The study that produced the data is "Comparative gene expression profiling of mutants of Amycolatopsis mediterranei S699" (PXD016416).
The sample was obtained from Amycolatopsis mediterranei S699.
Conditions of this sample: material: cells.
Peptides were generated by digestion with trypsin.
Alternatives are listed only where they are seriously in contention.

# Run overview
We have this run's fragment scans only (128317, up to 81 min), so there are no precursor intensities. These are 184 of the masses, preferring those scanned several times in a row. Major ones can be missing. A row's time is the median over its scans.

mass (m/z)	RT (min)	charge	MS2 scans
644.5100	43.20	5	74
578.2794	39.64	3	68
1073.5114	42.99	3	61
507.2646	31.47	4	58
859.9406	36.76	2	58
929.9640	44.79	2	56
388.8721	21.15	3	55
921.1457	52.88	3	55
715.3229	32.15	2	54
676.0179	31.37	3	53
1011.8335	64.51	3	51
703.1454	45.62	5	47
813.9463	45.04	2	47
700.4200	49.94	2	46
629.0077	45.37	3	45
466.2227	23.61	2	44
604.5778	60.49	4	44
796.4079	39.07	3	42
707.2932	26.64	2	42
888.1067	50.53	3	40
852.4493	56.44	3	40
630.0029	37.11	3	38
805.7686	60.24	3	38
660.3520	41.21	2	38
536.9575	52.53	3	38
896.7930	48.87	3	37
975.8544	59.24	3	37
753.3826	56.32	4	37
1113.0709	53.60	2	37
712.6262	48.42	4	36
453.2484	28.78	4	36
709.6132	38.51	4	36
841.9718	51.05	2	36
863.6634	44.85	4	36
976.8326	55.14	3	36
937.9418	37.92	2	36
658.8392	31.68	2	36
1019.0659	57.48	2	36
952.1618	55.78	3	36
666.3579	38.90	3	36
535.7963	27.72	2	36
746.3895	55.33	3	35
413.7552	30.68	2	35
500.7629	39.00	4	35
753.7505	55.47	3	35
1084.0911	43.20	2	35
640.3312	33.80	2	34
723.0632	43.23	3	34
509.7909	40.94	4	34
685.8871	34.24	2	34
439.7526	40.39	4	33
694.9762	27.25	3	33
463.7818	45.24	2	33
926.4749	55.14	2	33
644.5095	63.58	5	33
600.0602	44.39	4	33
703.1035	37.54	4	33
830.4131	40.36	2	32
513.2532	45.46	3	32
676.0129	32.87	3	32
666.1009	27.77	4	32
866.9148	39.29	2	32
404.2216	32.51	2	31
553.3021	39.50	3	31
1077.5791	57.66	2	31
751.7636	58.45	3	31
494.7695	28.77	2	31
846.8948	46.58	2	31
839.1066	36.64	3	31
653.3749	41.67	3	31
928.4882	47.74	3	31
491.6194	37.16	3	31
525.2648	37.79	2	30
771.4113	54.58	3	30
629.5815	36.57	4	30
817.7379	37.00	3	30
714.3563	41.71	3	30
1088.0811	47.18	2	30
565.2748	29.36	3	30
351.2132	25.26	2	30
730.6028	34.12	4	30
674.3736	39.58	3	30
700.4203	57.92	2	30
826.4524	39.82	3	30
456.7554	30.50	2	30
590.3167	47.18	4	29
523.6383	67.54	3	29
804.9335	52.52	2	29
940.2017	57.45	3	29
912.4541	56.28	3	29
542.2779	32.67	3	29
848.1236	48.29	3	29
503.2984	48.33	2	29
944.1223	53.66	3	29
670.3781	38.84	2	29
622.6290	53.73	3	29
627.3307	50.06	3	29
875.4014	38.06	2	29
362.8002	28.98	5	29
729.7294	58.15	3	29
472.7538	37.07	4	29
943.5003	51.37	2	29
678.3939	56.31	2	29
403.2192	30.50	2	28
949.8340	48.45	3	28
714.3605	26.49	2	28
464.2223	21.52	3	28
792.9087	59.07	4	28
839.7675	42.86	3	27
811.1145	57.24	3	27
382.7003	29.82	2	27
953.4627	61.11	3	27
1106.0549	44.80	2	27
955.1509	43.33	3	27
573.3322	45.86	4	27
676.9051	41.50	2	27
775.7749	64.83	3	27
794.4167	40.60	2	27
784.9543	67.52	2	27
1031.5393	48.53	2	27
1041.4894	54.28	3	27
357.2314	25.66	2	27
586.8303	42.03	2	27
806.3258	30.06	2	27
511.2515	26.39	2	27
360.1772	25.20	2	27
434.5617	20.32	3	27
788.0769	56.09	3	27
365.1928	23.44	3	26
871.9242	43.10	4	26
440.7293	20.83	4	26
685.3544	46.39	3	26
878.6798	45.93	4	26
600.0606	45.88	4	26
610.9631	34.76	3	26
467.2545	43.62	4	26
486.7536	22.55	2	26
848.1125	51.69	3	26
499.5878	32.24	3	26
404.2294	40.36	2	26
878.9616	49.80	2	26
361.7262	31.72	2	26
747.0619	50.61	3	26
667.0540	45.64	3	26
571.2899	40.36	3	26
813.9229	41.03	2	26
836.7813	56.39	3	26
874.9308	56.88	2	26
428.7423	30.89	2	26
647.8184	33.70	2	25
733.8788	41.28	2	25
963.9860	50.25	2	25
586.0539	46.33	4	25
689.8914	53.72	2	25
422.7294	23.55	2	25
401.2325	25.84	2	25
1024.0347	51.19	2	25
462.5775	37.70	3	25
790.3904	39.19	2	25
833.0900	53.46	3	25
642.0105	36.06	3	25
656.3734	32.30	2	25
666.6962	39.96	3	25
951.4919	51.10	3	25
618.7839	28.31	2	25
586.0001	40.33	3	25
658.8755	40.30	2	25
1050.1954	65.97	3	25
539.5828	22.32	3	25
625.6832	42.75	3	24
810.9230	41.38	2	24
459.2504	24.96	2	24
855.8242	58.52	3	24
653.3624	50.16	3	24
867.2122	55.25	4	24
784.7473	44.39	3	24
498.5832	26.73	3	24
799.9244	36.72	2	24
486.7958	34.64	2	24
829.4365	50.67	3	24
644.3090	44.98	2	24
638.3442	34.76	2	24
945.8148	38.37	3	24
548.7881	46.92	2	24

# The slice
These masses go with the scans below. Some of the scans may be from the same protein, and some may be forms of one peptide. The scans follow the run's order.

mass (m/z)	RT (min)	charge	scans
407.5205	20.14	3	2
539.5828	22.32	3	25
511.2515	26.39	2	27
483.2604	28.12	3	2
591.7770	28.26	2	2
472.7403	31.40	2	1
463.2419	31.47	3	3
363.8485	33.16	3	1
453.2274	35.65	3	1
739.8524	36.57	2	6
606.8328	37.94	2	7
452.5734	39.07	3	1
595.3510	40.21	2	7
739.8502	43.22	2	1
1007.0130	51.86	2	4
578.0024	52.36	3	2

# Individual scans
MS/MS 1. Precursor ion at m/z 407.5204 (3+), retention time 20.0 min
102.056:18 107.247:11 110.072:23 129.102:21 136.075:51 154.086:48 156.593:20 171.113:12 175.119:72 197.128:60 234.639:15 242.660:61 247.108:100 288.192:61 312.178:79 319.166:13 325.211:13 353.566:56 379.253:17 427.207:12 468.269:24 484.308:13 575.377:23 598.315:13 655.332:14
Marked peaks: none
Best match: none found

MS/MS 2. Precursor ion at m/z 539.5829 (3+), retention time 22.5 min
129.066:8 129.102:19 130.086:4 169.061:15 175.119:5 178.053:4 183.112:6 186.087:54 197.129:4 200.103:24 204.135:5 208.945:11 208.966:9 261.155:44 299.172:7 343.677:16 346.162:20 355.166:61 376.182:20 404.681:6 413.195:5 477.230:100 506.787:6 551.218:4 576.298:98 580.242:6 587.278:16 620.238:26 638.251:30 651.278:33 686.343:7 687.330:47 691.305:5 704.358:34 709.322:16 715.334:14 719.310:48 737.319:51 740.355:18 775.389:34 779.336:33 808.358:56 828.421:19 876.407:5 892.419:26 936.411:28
Marked peaks: none
Best match: no peptide assigned

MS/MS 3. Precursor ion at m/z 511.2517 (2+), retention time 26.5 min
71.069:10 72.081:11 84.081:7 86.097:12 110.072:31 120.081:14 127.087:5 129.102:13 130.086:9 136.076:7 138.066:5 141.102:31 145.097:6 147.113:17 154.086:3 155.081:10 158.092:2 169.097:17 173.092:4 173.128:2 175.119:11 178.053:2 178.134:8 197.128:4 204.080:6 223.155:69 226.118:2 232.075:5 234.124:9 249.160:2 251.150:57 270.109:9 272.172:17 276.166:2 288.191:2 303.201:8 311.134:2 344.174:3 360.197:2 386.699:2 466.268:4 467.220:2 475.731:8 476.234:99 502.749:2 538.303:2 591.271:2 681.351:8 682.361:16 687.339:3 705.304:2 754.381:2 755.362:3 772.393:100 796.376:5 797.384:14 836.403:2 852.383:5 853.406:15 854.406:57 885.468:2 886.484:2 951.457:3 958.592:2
Marked peaks: none
Best match: unknown

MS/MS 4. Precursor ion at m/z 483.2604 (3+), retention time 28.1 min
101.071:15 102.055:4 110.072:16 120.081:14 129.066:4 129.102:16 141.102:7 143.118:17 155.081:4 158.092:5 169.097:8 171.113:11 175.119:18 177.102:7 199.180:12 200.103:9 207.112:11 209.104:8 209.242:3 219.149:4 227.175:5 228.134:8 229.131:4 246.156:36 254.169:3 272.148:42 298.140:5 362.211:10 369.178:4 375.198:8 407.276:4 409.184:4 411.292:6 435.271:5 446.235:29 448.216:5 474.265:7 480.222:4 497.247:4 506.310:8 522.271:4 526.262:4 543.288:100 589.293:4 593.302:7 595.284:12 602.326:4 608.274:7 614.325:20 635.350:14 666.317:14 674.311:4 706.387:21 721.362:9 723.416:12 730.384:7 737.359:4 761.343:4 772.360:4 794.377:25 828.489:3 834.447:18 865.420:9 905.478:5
Marked peaks: y1 = 175.119 | y2 = 246.156 | y3 = 375.198 | y4 = 446.235 | y5 = 543.288 | y5^2+ = 272.148 | y6 = 614.325 | b2 = 227.175 | b4 = 435.271 | b5 = 506.310 | b6 = 635.350 | b7 = 706.387 | b8 = 834.447 | b9 = 905.478 | y1-17 = 158.092 | y2-17 = 229.131 | y5-17 = 526.262 | b12-17^2+ = 593.302 | a2 = 199.180 | a4 = 407.276 | internal-AP-28 = 141.102 | internal-AP = 169.097 | internal-AQ = 200.103 | internal-AH = 209.104 | internal-PAE = 298.140 | internal-APAE = 369.178 | internal-AHAE = 409.184 | imm Q = 101.071 | imm E = 102.055 | imm H = 110.072
Best match: LLAHAEAQAPAEAR (prob. 0.99)
From: tRNA (Guanine-N1-)-methyltransferase/acyltransferase (RAM_04140, A0A9R0NRJ1)

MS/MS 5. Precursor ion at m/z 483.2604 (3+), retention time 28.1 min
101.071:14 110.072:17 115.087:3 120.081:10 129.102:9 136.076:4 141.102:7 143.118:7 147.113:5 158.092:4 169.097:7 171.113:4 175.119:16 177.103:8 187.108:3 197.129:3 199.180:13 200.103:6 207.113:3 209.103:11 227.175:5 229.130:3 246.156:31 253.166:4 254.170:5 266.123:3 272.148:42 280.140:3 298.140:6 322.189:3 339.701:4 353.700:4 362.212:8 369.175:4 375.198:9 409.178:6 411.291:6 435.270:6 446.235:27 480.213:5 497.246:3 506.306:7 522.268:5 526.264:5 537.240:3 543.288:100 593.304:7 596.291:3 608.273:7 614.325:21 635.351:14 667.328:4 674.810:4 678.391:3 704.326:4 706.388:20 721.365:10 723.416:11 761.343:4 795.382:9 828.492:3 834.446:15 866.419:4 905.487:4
Same precursor as scan 4 and at about the same time. Shared peaks include that scan's b9, y1, y2, y3, y4, y5, y5^2+ and y6.
Marked peaks: y1 = 175.119 | y2 = 246.156 | y3 = 375.198 | y4 = 446.235 | y5 = 543.288 | y5^2+ = 272.148 | y6 = 614.325 | b2 = 227.175 | b4 = 435.270 | b5 = 506.306 | b6 = 635.351 | b7 = 706.388 | b7^2+ = 353.700 | b8 = 834.446 | b9 = 905.487 | y1-17 = 158.092 | y2-17 = 229.130 | y5-17 = 526.264 | b12-17^2+ = 593.304 | a2 = 199.180 | a7 = 678.391 | internal-AP-28 = 141.102 | internal-AP = 169.097 | internal-AQ = 200.103 | internal-AH = 209.103 | internal-AHA = 280.140 | internal-PAE = 298.140 | internal-LAH = 322.189 | internal-APAE = 369.175 | imm Q = 101.071 | imm H = 110.072
Best match: LLAHAEAQAPAEAR (prob. 0.99)
From: tRNA (Guanine-N1-)-methyltransferase/acyltransferase (RAM_04140, A0A9R0NRJ1)

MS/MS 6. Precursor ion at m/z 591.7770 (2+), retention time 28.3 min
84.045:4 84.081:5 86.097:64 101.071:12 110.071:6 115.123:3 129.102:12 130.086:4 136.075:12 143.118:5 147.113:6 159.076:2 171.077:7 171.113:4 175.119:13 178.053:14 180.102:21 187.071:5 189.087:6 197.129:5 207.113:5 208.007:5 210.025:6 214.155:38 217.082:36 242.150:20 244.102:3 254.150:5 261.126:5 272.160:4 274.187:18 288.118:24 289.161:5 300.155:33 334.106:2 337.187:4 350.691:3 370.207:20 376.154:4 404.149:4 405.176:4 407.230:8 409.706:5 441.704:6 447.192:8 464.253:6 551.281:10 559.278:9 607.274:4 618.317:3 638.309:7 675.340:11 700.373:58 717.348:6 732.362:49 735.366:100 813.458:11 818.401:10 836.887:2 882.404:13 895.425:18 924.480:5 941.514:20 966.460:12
Marked peaks: y1 = 175.119 | y2 = 289.161 | y5 = 618.317 | y6 = 675.340 | y7 = 732.362 | y8 = 895.425 | y9 = 966.460 | b2 = 217.082 | b3 = 288.118 | a2 = 189.087 | imm E-18 = 84.045 | imm L/I = 86.097 | imm Y = 136.075
Best match: TDAYGGSLENR (prob. 0.90)
From: Salicylyl-CoA 5-hydroxylase (RAM_42960, A0A9R0P694)
Looks chimeric with: ADIM(ox)PSSGPYK, 2+, precursor 591.28. Ions: y1 = 147.113 | b2 = 187.071 | b3 = 300.155 | y3 = 407.230 | b4 = 447.192 | y5 = 551.281 | y6 = 638.309 | y7 = 735.366 | y8 = 882.404

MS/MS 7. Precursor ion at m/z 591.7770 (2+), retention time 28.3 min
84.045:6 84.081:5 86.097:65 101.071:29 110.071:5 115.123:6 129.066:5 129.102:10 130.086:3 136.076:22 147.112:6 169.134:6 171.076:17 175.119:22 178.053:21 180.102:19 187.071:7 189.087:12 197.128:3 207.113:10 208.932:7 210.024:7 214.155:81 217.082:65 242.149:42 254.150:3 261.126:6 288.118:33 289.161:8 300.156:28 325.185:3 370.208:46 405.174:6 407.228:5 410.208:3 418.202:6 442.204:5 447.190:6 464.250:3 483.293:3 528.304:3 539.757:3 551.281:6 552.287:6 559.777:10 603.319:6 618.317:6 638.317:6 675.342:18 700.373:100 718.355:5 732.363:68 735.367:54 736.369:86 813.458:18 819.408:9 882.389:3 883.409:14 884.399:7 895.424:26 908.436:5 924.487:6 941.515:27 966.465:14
The same precursor as scan 6 and at about the same time. Shared peaks include that scan's b3, y1, y2, y5, y6, y7, y8 and y9.
Marked peaks: y1 = 175.119 | y2 = 289.161 | y3 = 418.202 | y5 = 618.317 | y6 = 675.342 | y7 = 732.363 | y8 = 895.424 | y9 = 966.465 | b2 = 217.082 | b3 = 288.118 | a2 = 189.087 | imm E-18 = 84.045 | imm L/I = 86.097 | imm Y = 136.076
Best match: TDAYGGSLENR (prob. 0.90)
From: Salicylyl-CoA 5-hydroxylase (RAM_42960, A0A9R0P694)
Looks chimeric with: ADIM(ox)PSSGPYK, 2+, precursor 591.28. Ions: y1 = 147.112 | b2 = 187.071 | b3 = 300.156 | y3 = 407.228 | b4 = 447.190 | y4 = 464.250 | y5 = 551.281 | y6 = 638.317 | y7 = 735.367

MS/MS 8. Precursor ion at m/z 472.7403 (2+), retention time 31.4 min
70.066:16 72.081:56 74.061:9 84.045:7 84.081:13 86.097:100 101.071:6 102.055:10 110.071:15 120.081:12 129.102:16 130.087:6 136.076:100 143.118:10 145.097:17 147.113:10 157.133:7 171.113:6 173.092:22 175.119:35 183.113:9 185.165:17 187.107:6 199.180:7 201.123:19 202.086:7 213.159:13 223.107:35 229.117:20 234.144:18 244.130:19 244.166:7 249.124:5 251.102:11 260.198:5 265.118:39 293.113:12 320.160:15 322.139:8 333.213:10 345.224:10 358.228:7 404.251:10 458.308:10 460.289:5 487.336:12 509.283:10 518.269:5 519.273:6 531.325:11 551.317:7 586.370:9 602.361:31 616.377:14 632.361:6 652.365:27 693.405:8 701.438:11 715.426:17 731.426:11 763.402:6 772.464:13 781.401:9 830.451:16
Marked peaks: y1 = 147.113 | y2 = 234.144 | y3 = 333.213 | y4 = 404.251 | y5 = 551.317 | y6 = 652.365 | y7 = 781.401 | b2 = 293.113 | y1-18 = 129.102 | y1-17 = 130.087 | y7-18 = 763.402 | a2 = 265.118 | internal-TFA = 320.160 | imm V = 72.081 | imm T = 74.061 | imm E-18 = 84.045 | imm K-17 = 84.081 | imm E = 102.055 | imm F = 120.081 | imm Y = 136.076
Best match: YETFAVSK (prob. 0.99)
From: Luciferase family protein (RAM_13665, A0A9R0NV69)

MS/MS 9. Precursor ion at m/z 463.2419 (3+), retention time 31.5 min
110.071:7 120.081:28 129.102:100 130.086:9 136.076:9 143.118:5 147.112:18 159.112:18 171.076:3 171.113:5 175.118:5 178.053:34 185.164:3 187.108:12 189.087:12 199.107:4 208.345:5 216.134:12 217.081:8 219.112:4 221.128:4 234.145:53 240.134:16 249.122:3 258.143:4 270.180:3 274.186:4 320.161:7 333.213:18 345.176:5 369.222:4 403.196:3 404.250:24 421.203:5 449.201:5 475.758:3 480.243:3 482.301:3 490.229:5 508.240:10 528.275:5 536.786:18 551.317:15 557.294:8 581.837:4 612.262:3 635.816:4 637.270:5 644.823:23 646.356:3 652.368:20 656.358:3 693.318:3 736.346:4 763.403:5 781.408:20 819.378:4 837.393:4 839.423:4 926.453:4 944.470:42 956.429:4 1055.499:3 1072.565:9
Against scan 8, this peptide measures about 443.24 Da heavier. The peaks in common include that scan's y1, y2, y3, y4, y5, y6 and y7. Shifted by that mass: scan 8's b2 to 736.346 (b6 here).
Marked peaks: y1 = 147.112 | y2 = 234.145 | y3 = 333.213 | y4 = 404.250 | y5 = 551.317 | y6 = 652.368 | y7 = 781.408 | y8 = 944.470 | y9 = 1072.565 | y9^2+ = 536.786 | y11^2+ = 644.823 | b2 = 187.108 | b6 = 736.346 | b7 = 837.393 | b9 = 1055.499 | y1-18 = 129.102 | y1-17 = 130.086 | y2-18 = 216.134 | y7-18 = 763.403 | y8-18 = 926.453 | y9-17^2+ = 528.275 | y11-18^2+ = 635.816 | b7-18 = 819.378 | a2 = 159.112 | internal-AV-28 = 143.118 | internal-AV = 171.113 | internal-SE-28 = 189.087 | internal-SE = 217.081 | internal-FA = 219.112 | internal-TF-28 = 221.128 | internal-EK-18 = 240.134 | internal-TF = 249.122 | internal-EK = 258.143 | internal-TFA = 320.161 | internal-SEK = 345.176 | internal-ETFA = 449.201 | internal-SEKY = 508.240 | imm F = 120.081 | imm Y = 136.076
Best match: VSEKYETFAVSK (prob. 0.99)
From: Luciferase family protein (RAM_13665, A0A9R0NV69)

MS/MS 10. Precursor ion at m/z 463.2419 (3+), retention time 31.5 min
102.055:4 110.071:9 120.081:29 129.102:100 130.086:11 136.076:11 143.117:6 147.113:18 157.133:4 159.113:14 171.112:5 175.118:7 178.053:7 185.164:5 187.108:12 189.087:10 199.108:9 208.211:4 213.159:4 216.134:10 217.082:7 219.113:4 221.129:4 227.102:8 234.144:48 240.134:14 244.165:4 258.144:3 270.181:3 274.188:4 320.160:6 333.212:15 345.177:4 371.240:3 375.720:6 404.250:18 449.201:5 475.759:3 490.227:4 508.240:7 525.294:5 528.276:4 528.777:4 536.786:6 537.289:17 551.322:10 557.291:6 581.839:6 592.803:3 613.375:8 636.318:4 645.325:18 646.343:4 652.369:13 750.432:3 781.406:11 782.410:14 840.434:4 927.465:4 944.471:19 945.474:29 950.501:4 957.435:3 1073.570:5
Same precursor as scan 9 and at about the same time. Shared peaks include that scan's y2, y3, y4, y5, y6, y7, y8 and y9^2+.
Marked peaks: y1 = 147.113 | y2 = 234.144 | y3 = 333.212 | y4 = 404.250 | y5 = 551.322 | y6 = 652.369 | y7 = 781.406 | y8 = 944.471 | y9^2+ = 536.786 | b2 = 187.108 | y1-18 = 129.102 | y1-17 = 130.086 | y2-18 = 216.134 | y9-17^2+ = 528.276 | a2 = 159.113 | internal-AVS-18 = 240.134 | internal-AVS = 258.144 | internal-TFA = 320.160 | internal-SEK = 345.177 | internal-ETFA = 449.201 | internal-SEKY = 508.240 | imm E = 102.055 | imm F = 120.081 | imm Y = 136.076 | y9-17^2+ 13C = 528.777
Best match: VSEKYETFAVSK (prob. 0.99)
From: Luciferase family protein (RAM_13665, A0A9R0NV69)

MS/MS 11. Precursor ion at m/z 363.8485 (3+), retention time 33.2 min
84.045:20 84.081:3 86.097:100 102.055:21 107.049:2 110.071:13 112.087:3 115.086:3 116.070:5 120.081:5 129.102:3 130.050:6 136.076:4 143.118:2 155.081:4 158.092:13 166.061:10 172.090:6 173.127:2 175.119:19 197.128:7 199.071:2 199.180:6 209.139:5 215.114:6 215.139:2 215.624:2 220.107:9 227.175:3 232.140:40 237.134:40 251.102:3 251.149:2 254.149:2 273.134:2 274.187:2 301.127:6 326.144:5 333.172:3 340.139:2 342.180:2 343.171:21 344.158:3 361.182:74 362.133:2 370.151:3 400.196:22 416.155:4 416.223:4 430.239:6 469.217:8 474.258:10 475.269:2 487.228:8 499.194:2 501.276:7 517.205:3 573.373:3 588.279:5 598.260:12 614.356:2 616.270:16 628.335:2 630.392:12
Marked peaks: none
Best match: unassigned

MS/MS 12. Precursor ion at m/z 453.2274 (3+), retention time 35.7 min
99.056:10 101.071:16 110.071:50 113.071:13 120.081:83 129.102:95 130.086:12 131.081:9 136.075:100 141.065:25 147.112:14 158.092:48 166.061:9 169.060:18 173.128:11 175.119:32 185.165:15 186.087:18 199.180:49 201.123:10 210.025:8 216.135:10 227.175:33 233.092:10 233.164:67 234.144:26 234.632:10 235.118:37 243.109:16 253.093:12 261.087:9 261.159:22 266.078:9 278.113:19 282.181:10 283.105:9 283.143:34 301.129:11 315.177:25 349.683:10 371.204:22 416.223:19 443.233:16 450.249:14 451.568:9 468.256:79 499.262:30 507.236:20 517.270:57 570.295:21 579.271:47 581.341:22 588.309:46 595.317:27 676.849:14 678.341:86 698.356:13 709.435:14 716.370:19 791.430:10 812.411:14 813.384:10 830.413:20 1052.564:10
Marked peaks: none
Best match: no peptide assigned

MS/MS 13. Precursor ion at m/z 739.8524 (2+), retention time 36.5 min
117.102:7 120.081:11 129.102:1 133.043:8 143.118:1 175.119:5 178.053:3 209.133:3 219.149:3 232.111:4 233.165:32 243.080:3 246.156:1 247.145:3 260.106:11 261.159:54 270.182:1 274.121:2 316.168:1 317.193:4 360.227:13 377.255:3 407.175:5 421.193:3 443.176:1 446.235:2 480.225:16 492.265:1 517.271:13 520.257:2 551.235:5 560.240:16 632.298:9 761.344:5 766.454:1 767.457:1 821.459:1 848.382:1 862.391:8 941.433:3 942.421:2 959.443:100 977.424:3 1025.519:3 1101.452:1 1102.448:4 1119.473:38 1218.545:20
Marked peaks: y1 = 175.119 | y2 = 246.156 | y3 = 317.193 | y4 = 446.235 | y5 = 517.271 | y6 = 632.298 | y7 = 761.344 | y8 = 862.391 | y9 = 959.443 | y9^2+ = 480.225 | y10 = 1119.473 | y10^2+ = 560.240 | y11 = 1218.545 | b2 = 261.159 | b3 = 360.227 | b4 = 520.257 | y9-18 = 941.433 | y9-17 = 942.421 | y10-18 = 1101.452 | y10-17 = 1102.448 | y10-18^2+ = 551.235 | a2 = 233.165 | a4 = 492.265 | internal-FV-28 = 219.149 | internal-VC(cam)-28 = 232.111 | internal-FV = 247.145 | internal-VC(cam) = 260.106 | internal-FVC(cam) = 407.175 | internal-PTED = 443.176 | imm F = 120.081 | imm C(cam) = 133.043
Best match: IFVC(cam)PTEDAEAAR (prob. 0.99)
From: Luciferase family protein (RAM_13665, A0A9R0NV69)

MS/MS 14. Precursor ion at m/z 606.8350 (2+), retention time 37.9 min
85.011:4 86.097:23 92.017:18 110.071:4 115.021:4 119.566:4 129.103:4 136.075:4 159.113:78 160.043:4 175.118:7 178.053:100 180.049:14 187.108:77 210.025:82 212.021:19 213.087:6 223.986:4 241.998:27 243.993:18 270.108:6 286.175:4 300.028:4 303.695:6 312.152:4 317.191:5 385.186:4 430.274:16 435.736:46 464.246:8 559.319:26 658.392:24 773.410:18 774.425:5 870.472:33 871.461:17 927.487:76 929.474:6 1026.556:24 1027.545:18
Marked peaks: y1 = 175.118 | y3 = 317.191 | y4 = 430.274 | y5 = 559.319 | y6 = 658.392 | y7 = 773.410 | y8 = 870.472 | y8^2+ = 435.736 | y9 = 927.487 | y9^2+ = 464.246 | y10 = 1026.556 | b2 = 187.108 | b3 = 286.175 | a2 = 159.113 | internal-PD = 213.087 | internal-GPD = 270.108 | internal-PDV = 312.152 | imm L/I = 86.097
Best match: SVVGPDVELAAR (prob. 0.99)
From: Luciferase family protein (RAM_13665, A0A9R0NV69)

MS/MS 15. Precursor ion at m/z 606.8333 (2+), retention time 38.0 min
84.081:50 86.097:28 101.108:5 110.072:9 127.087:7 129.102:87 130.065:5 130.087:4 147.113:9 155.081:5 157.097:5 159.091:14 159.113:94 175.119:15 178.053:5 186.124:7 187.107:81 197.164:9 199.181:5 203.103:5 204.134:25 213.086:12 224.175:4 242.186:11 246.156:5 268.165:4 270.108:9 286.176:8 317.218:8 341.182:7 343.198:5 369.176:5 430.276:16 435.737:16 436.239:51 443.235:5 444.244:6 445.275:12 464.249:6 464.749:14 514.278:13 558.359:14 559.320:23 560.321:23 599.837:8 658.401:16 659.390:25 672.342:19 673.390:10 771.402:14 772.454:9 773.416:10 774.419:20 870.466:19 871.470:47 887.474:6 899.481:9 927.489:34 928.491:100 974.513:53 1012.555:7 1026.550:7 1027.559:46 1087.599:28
Same precursor as scan 14 and at about the same time. Shared peaks include scan 14's y4, y5, y7, y8, y8^2+, y9, y9^2+ and y10.
Marked peaks: y1 = 175.119 | y2 = 246.156 | y4 = 430.276 | y5 = 559.320 | y7 = 773.416 | y8 = 870.466 | y8^2+ = 435.737 | y9 = 927.489 | y9^2+ = 464.249 | y10 = 1026.550 | b2 = 187.107 | b3 = 286.176 | b4 = 343.198 | b3-18 = 268.165 | a2 = 159.113 | internal-GPD = 270.108 | internal-VGPD = 369.176 | imm L/I = 86.097
Best match: SVVGPDVELAAR (prob. 0.99)
From: Luciferase family protein (RAM_13665, A0A9R0NV69)

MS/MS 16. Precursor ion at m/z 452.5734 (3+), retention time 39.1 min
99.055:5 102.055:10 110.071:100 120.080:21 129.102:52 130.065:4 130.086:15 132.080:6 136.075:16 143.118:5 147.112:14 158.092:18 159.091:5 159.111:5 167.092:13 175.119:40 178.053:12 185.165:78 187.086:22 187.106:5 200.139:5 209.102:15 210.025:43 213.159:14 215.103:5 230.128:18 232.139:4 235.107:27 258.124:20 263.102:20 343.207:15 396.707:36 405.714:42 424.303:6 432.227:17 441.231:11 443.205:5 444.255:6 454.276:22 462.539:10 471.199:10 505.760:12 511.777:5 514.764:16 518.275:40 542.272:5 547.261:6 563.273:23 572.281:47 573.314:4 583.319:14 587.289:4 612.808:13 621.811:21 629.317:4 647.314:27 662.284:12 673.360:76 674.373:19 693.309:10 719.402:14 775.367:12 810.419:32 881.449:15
Marked peaks: y1 = 175.119 | y3 = 343.207 | y4 = 444.255 | y6 = 673.360 | y7 = 810.419 | y7^2+ = 405.714 | y8 = 881.449 | y8^2+ = 441.231 | y9^2+ = 514.764 | y10^2+ = 572.281 | y11^2+ = 621.811 | b2 = 213.159 | y1-17 = 158.092 | y7-18^2+ = 396.707 | y8-18^2+ = 432.227 | y9-18^2+ = 505.760 | y10-18^2+ = 563.273 | y11-18^2+ = 612.808 | b10-17^2+ = 547.261 | a2 = 185.165 | internal-VD-28 = 187.106 | internal-AH = 209.102 | internal-VD = 215.103 | internal-DF-28 = 235.107 | internal-DF = 263.102 | internal-DFAH = 471.199 | imm H = 110.071 | imm F = 120.080
Best match: IVDFAHTQTPAR (prob. 0.99)
From: Salicylyl-CoA 5-hydroxylase (RAM_42960, A0A9R0P694)

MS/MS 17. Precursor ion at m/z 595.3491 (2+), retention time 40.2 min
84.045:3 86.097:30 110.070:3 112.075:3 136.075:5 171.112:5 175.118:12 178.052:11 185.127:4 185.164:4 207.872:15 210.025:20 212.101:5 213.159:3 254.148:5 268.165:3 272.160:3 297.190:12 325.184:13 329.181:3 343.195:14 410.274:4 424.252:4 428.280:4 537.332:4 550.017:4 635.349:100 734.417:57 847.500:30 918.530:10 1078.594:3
Marked peaks: y1 = 175.118 | y5 = 635.349 | y6 = 734.417 | y7 = 847.500 | y7^2+ = 424.252 | y8 = 918.530 | b2 = 171.112 | b3 = 272.160 | b4 = 343.195 | b3-18 = 254.148 | b4-18 = 325.184 | b6-18 = 537.332 | internal-AI = 185.127 | internal-IV-28 = 185.164 | internal-IV = 213.159 | imm L/I = 86.097 | imm Y = 136.075
Best match: LGTAIVPVYTR (prob. 0.99)
From: Luciferase family protein (RAM_13665, A0A9R0NV69)

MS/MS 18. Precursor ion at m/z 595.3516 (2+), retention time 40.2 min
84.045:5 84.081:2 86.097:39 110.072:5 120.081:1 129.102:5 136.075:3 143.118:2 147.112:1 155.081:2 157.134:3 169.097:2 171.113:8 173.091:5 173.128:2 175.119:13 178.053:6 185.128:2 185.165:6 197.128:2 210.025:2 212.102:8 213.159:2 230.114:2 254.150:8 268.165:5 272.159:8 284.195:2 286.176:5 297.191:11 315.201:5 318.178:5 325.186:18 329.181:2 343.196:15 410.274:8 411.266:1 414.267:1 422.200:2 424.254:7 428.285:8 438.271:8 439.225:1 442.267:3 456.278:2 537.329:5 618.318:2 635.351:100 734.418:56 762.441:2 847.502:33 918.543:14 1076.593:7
The same precursor as scan 17 and at about the same time. The peaks in common include scan 17's b3, b4, y1, y5, y6, y7, y7^2+ and y8.
Marked peaks: y1 = 175.119 | y3 = 439.225 | y5 = 635.351 | y5^2+ = 318.178 | y6 = 734.418 | y7 = 847.502 | y7^2+ = 424.254 | y8 = 918.543 | y10 = 1076.593 | b2 = 171.113 | b3 = 272.159 | b4 = 343.196 | b5 = 456.278 | y3-17 = 422.200 | y5-17 = 618.318 | b3-18 = 254.150 | b4-18 = 325.186 | b5-18 = 438.271 | a2 = 143.118 | a4 = 315.201 | a5 = 428.285 | internal-TA-18 = 155.081 | internal-AI-28 = 157.134 | internal-TA = 173.091 | internal-AI = 185.128 | internal-IV-28 = 185.165 | internal-VP = 197.128 | internal-GTA-18 = 212.102 | internal-IV = 213.159 | internal-GTA = 230.114 | internal-TAI-18 = 268.165 | internal-AIV = 284.195 | internal-TAI = 286.176 | imm L/I = 86.097 | imm Y = 136.075
Best match: LGTAIVPVYTR (prob. 0.99)
From: Luciferase family protein (RAM_13665, A0A9R0NV69)

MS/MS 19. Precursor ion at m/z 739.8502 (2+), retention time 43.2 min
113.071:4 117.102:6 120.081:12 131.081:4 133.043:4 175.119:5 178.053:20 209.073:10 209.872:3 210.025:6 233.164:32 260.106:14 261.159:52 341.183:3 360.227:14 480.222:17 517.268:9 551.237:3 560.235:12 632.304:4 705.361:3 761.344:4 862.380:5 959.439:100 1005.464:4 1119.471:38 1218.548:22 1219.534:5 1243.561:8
The same precursor as scan 13, but 7 min later. Recurring here: scan 13's y6, y7, y8, y9, y9^2+, y10, y10^2+ and y11.
Marked peaks: y1 = 175.119 | y5 = 517.268 | y6 = 632.304 | y7 = 761.344 | y8 = 862.380 | y9 = 959.439 | y9^2+ = 480.222 | y10 = 1119.471 | y10^2+ = 560.235 | y11 = 1218.548 | b2 = 261.159 | b3 = 360.227 | y10-18^2+ = 551.237 | a2 = 233.164 | internal-VC(cam) = 260.106 | imm F = 120.081 | imm C(cam) = 133.043
Best match: IFVC(cam)PTEDAEAAR (prob. 0.99)
From: Luciferase family protein (RAM_13665, A0A9R0NV69)

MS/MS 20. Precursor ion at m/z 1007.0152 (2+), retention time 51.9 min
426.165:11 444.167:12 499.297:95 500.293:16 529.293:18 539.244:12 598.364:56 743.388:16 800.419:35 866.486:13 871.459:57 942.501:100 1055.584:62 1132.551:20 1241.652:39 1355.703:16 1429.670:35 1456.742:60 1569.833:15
Marked peaks: y4 = 499.297 | y5 = 598.364 | y7 = 800.419 | y8 = 871.459 | y9 = 942.501 | y10 = 1055.584 | y11 = 1241.652 | y12 = 1355.703 | y13 = 1456.742 | y14 = 1569.833 | b5 = 444.167 | b5-18 = 426.165 | b6-18 = 539.244
Best match: EADGAITNWLAASDVPQVR (prob. 0.90)
From: Luciferase family protein (RAM_13665, A0A9R0NV69)
Looks chimeric with: MTFGFPAEPYEVDPDVAK, 2+, precursor 1006.97. Ions: y5 = 529.293 | y7 = 743.388 | y10 = 1132.551 | y13 = 1429.670

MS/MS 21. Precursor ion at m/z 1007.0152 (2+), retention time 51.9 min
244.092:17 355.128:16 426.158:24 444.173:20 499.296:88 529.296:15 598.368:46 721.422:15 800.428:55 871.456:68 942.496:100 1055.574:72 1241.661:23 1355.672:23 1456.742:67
Same precursor as scan 20 and at about the same time. Shared peaks include scan 20's y4, y5, y7, y8, y9, y10, y11 and y13.
Marked peaks: y4 = 499.296 | y5 = 598.368 | y7 = 800.428 | y8 = 871.456 | y9 = 942.496 | y10 = 1055.574 | y11 = 1241.661 | y13 = 1456.742 | b5 = 444.173 | b4-18 = 355.128 | b5-18 = 426.158 | internal-ADG = 244.092
Best match: EADGAITNWLAASDVPQVR (prob. 0.90)
From: Luciferase family protein (RAM_13665, A0A9R0NV69)

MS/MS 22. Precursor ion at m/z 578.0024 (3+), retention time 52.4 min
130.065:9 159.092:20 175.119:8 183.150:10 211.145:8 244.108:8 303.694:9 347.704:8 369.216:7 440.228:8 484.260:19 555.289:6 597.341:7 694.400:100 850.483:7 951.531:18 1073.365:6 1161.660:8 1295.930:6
Marked peaks: y1 = 175.119 | y4 = 484.260 | y5 = 597.341 | y6 = 694.400 | y6^2+ = 347.704 | y8 = 850.483 | y9 = 951.531 | y11 = 1161.660 | b2 = 244.108 | b4-18 = 440.228 | internal-IP-28 = 183.150 | internal-IP = 211.145 | imm W = 159.092
Best match: WGLTIPLTGVPLTAHR (prob. 0.99)
From: Luciferase family protein (RAM_13665, A0A9R0NV69)

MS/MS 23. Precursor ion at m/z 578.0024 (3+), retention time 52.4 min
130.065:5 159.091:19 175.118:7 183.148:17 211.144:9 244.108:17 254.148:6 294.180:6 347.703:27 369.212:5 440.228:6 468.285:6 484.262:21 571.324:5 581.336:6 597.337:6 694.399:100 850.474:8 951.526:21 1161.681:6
Same precursor as scan 22 and at about the same time. The peaks in common include scan 22's y1, y4, y5, y6, y6^2+, y8, y9 and y11.
Marked peaks: y1 = 175.118 | y4 = 484.262 | y5 = 597.337 | y6 = 694.399 | y6^2+ = 347.703 | y8 = 850.474 | y9 = 951.526 | y11 = 1161.681 | y11^2+ = 581.336 | b2 = 244.108 | b5 = 571.324 | b4-18 = 440.228 | internal-IP-28 = 183.148 | internal-IP = 211.144 | internal-GVP = 254.148 | internal-PLTG = 369.212 | imm W = 159.091
Best match: WGLTIPLTGVPLTAHR (prob. 0.99)
From: Luciferase family protein (RAM_13665, A0A9R0NV69)

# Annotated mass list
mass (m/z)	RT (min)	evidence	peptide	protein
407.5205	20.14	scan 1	no label	-
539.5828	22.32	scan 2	no label	-
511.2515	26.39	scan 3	no label	-
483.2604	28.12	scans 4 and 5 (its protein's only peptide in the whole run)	LLAHAEAQAPAEAR	tRNA (Guanine-N1-)-methyltransferase/acyltransferase (A0A9R0NRJ1) (rests on one peptide)
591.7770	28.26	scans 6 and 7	TDAYGGSLENR	Salicylyl-CoA 5-hydroxylase (A0A9R0P694)
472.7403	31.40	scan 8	YETFAVSK	Luciferase family protein (A0A9R0NV69)
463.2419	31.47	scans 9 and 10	VSEKYETFAVSK	Luciferase family protein (A0A9R0NV69)
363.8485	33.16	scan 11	no label	-
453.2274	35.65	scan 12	no label	-
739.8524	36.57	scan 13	IFVC(cam)PTEDAEAAR	Luciferase family protein (A0A9R0NV69)
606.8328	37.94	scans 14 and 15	SVVGPDVELAAR	Luciferase family protein (A0A9R0NV69)
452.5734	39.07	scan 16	IVDFAHTQTPAR	Salicylyl-CoA 5-hydroxylase (A0A9R0P694)
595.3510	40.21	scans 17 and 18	LGTAIVPVYTR	Luciferase family protein (A0A9R0NV69)
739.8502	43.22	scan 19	IFVC(cam)PTEDAEAAR	Luciferase family protein (A0A9R0NV69)
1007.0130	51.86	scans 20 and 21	EADGAITNWLAASDVPQVR	Luciferase family protein (A0A9R0NV69)
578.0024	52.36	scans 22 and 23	WGLTIPLTGVPLTAHR	Luciferase family protein (A0A9R0NV69)

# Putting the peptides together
- Scans 6, 7 and 16: 2 peptides of Salicylyl-CoA 5-hydroxylase (RAM_42960, A0A9R0P694). These scans cover residues 472-483 and 582-592 of its 780 residues.
- Scans 8, 9, 10, 13, 14, 15, 17, 18, 19, 20, 21, 22 and 23: 7 peptides of Luciferase family protein (RAM_13665, A0A9R0NV69). These scans cover residues 4-19, 59-69, 132-143 and 172-215 of its 316 residues.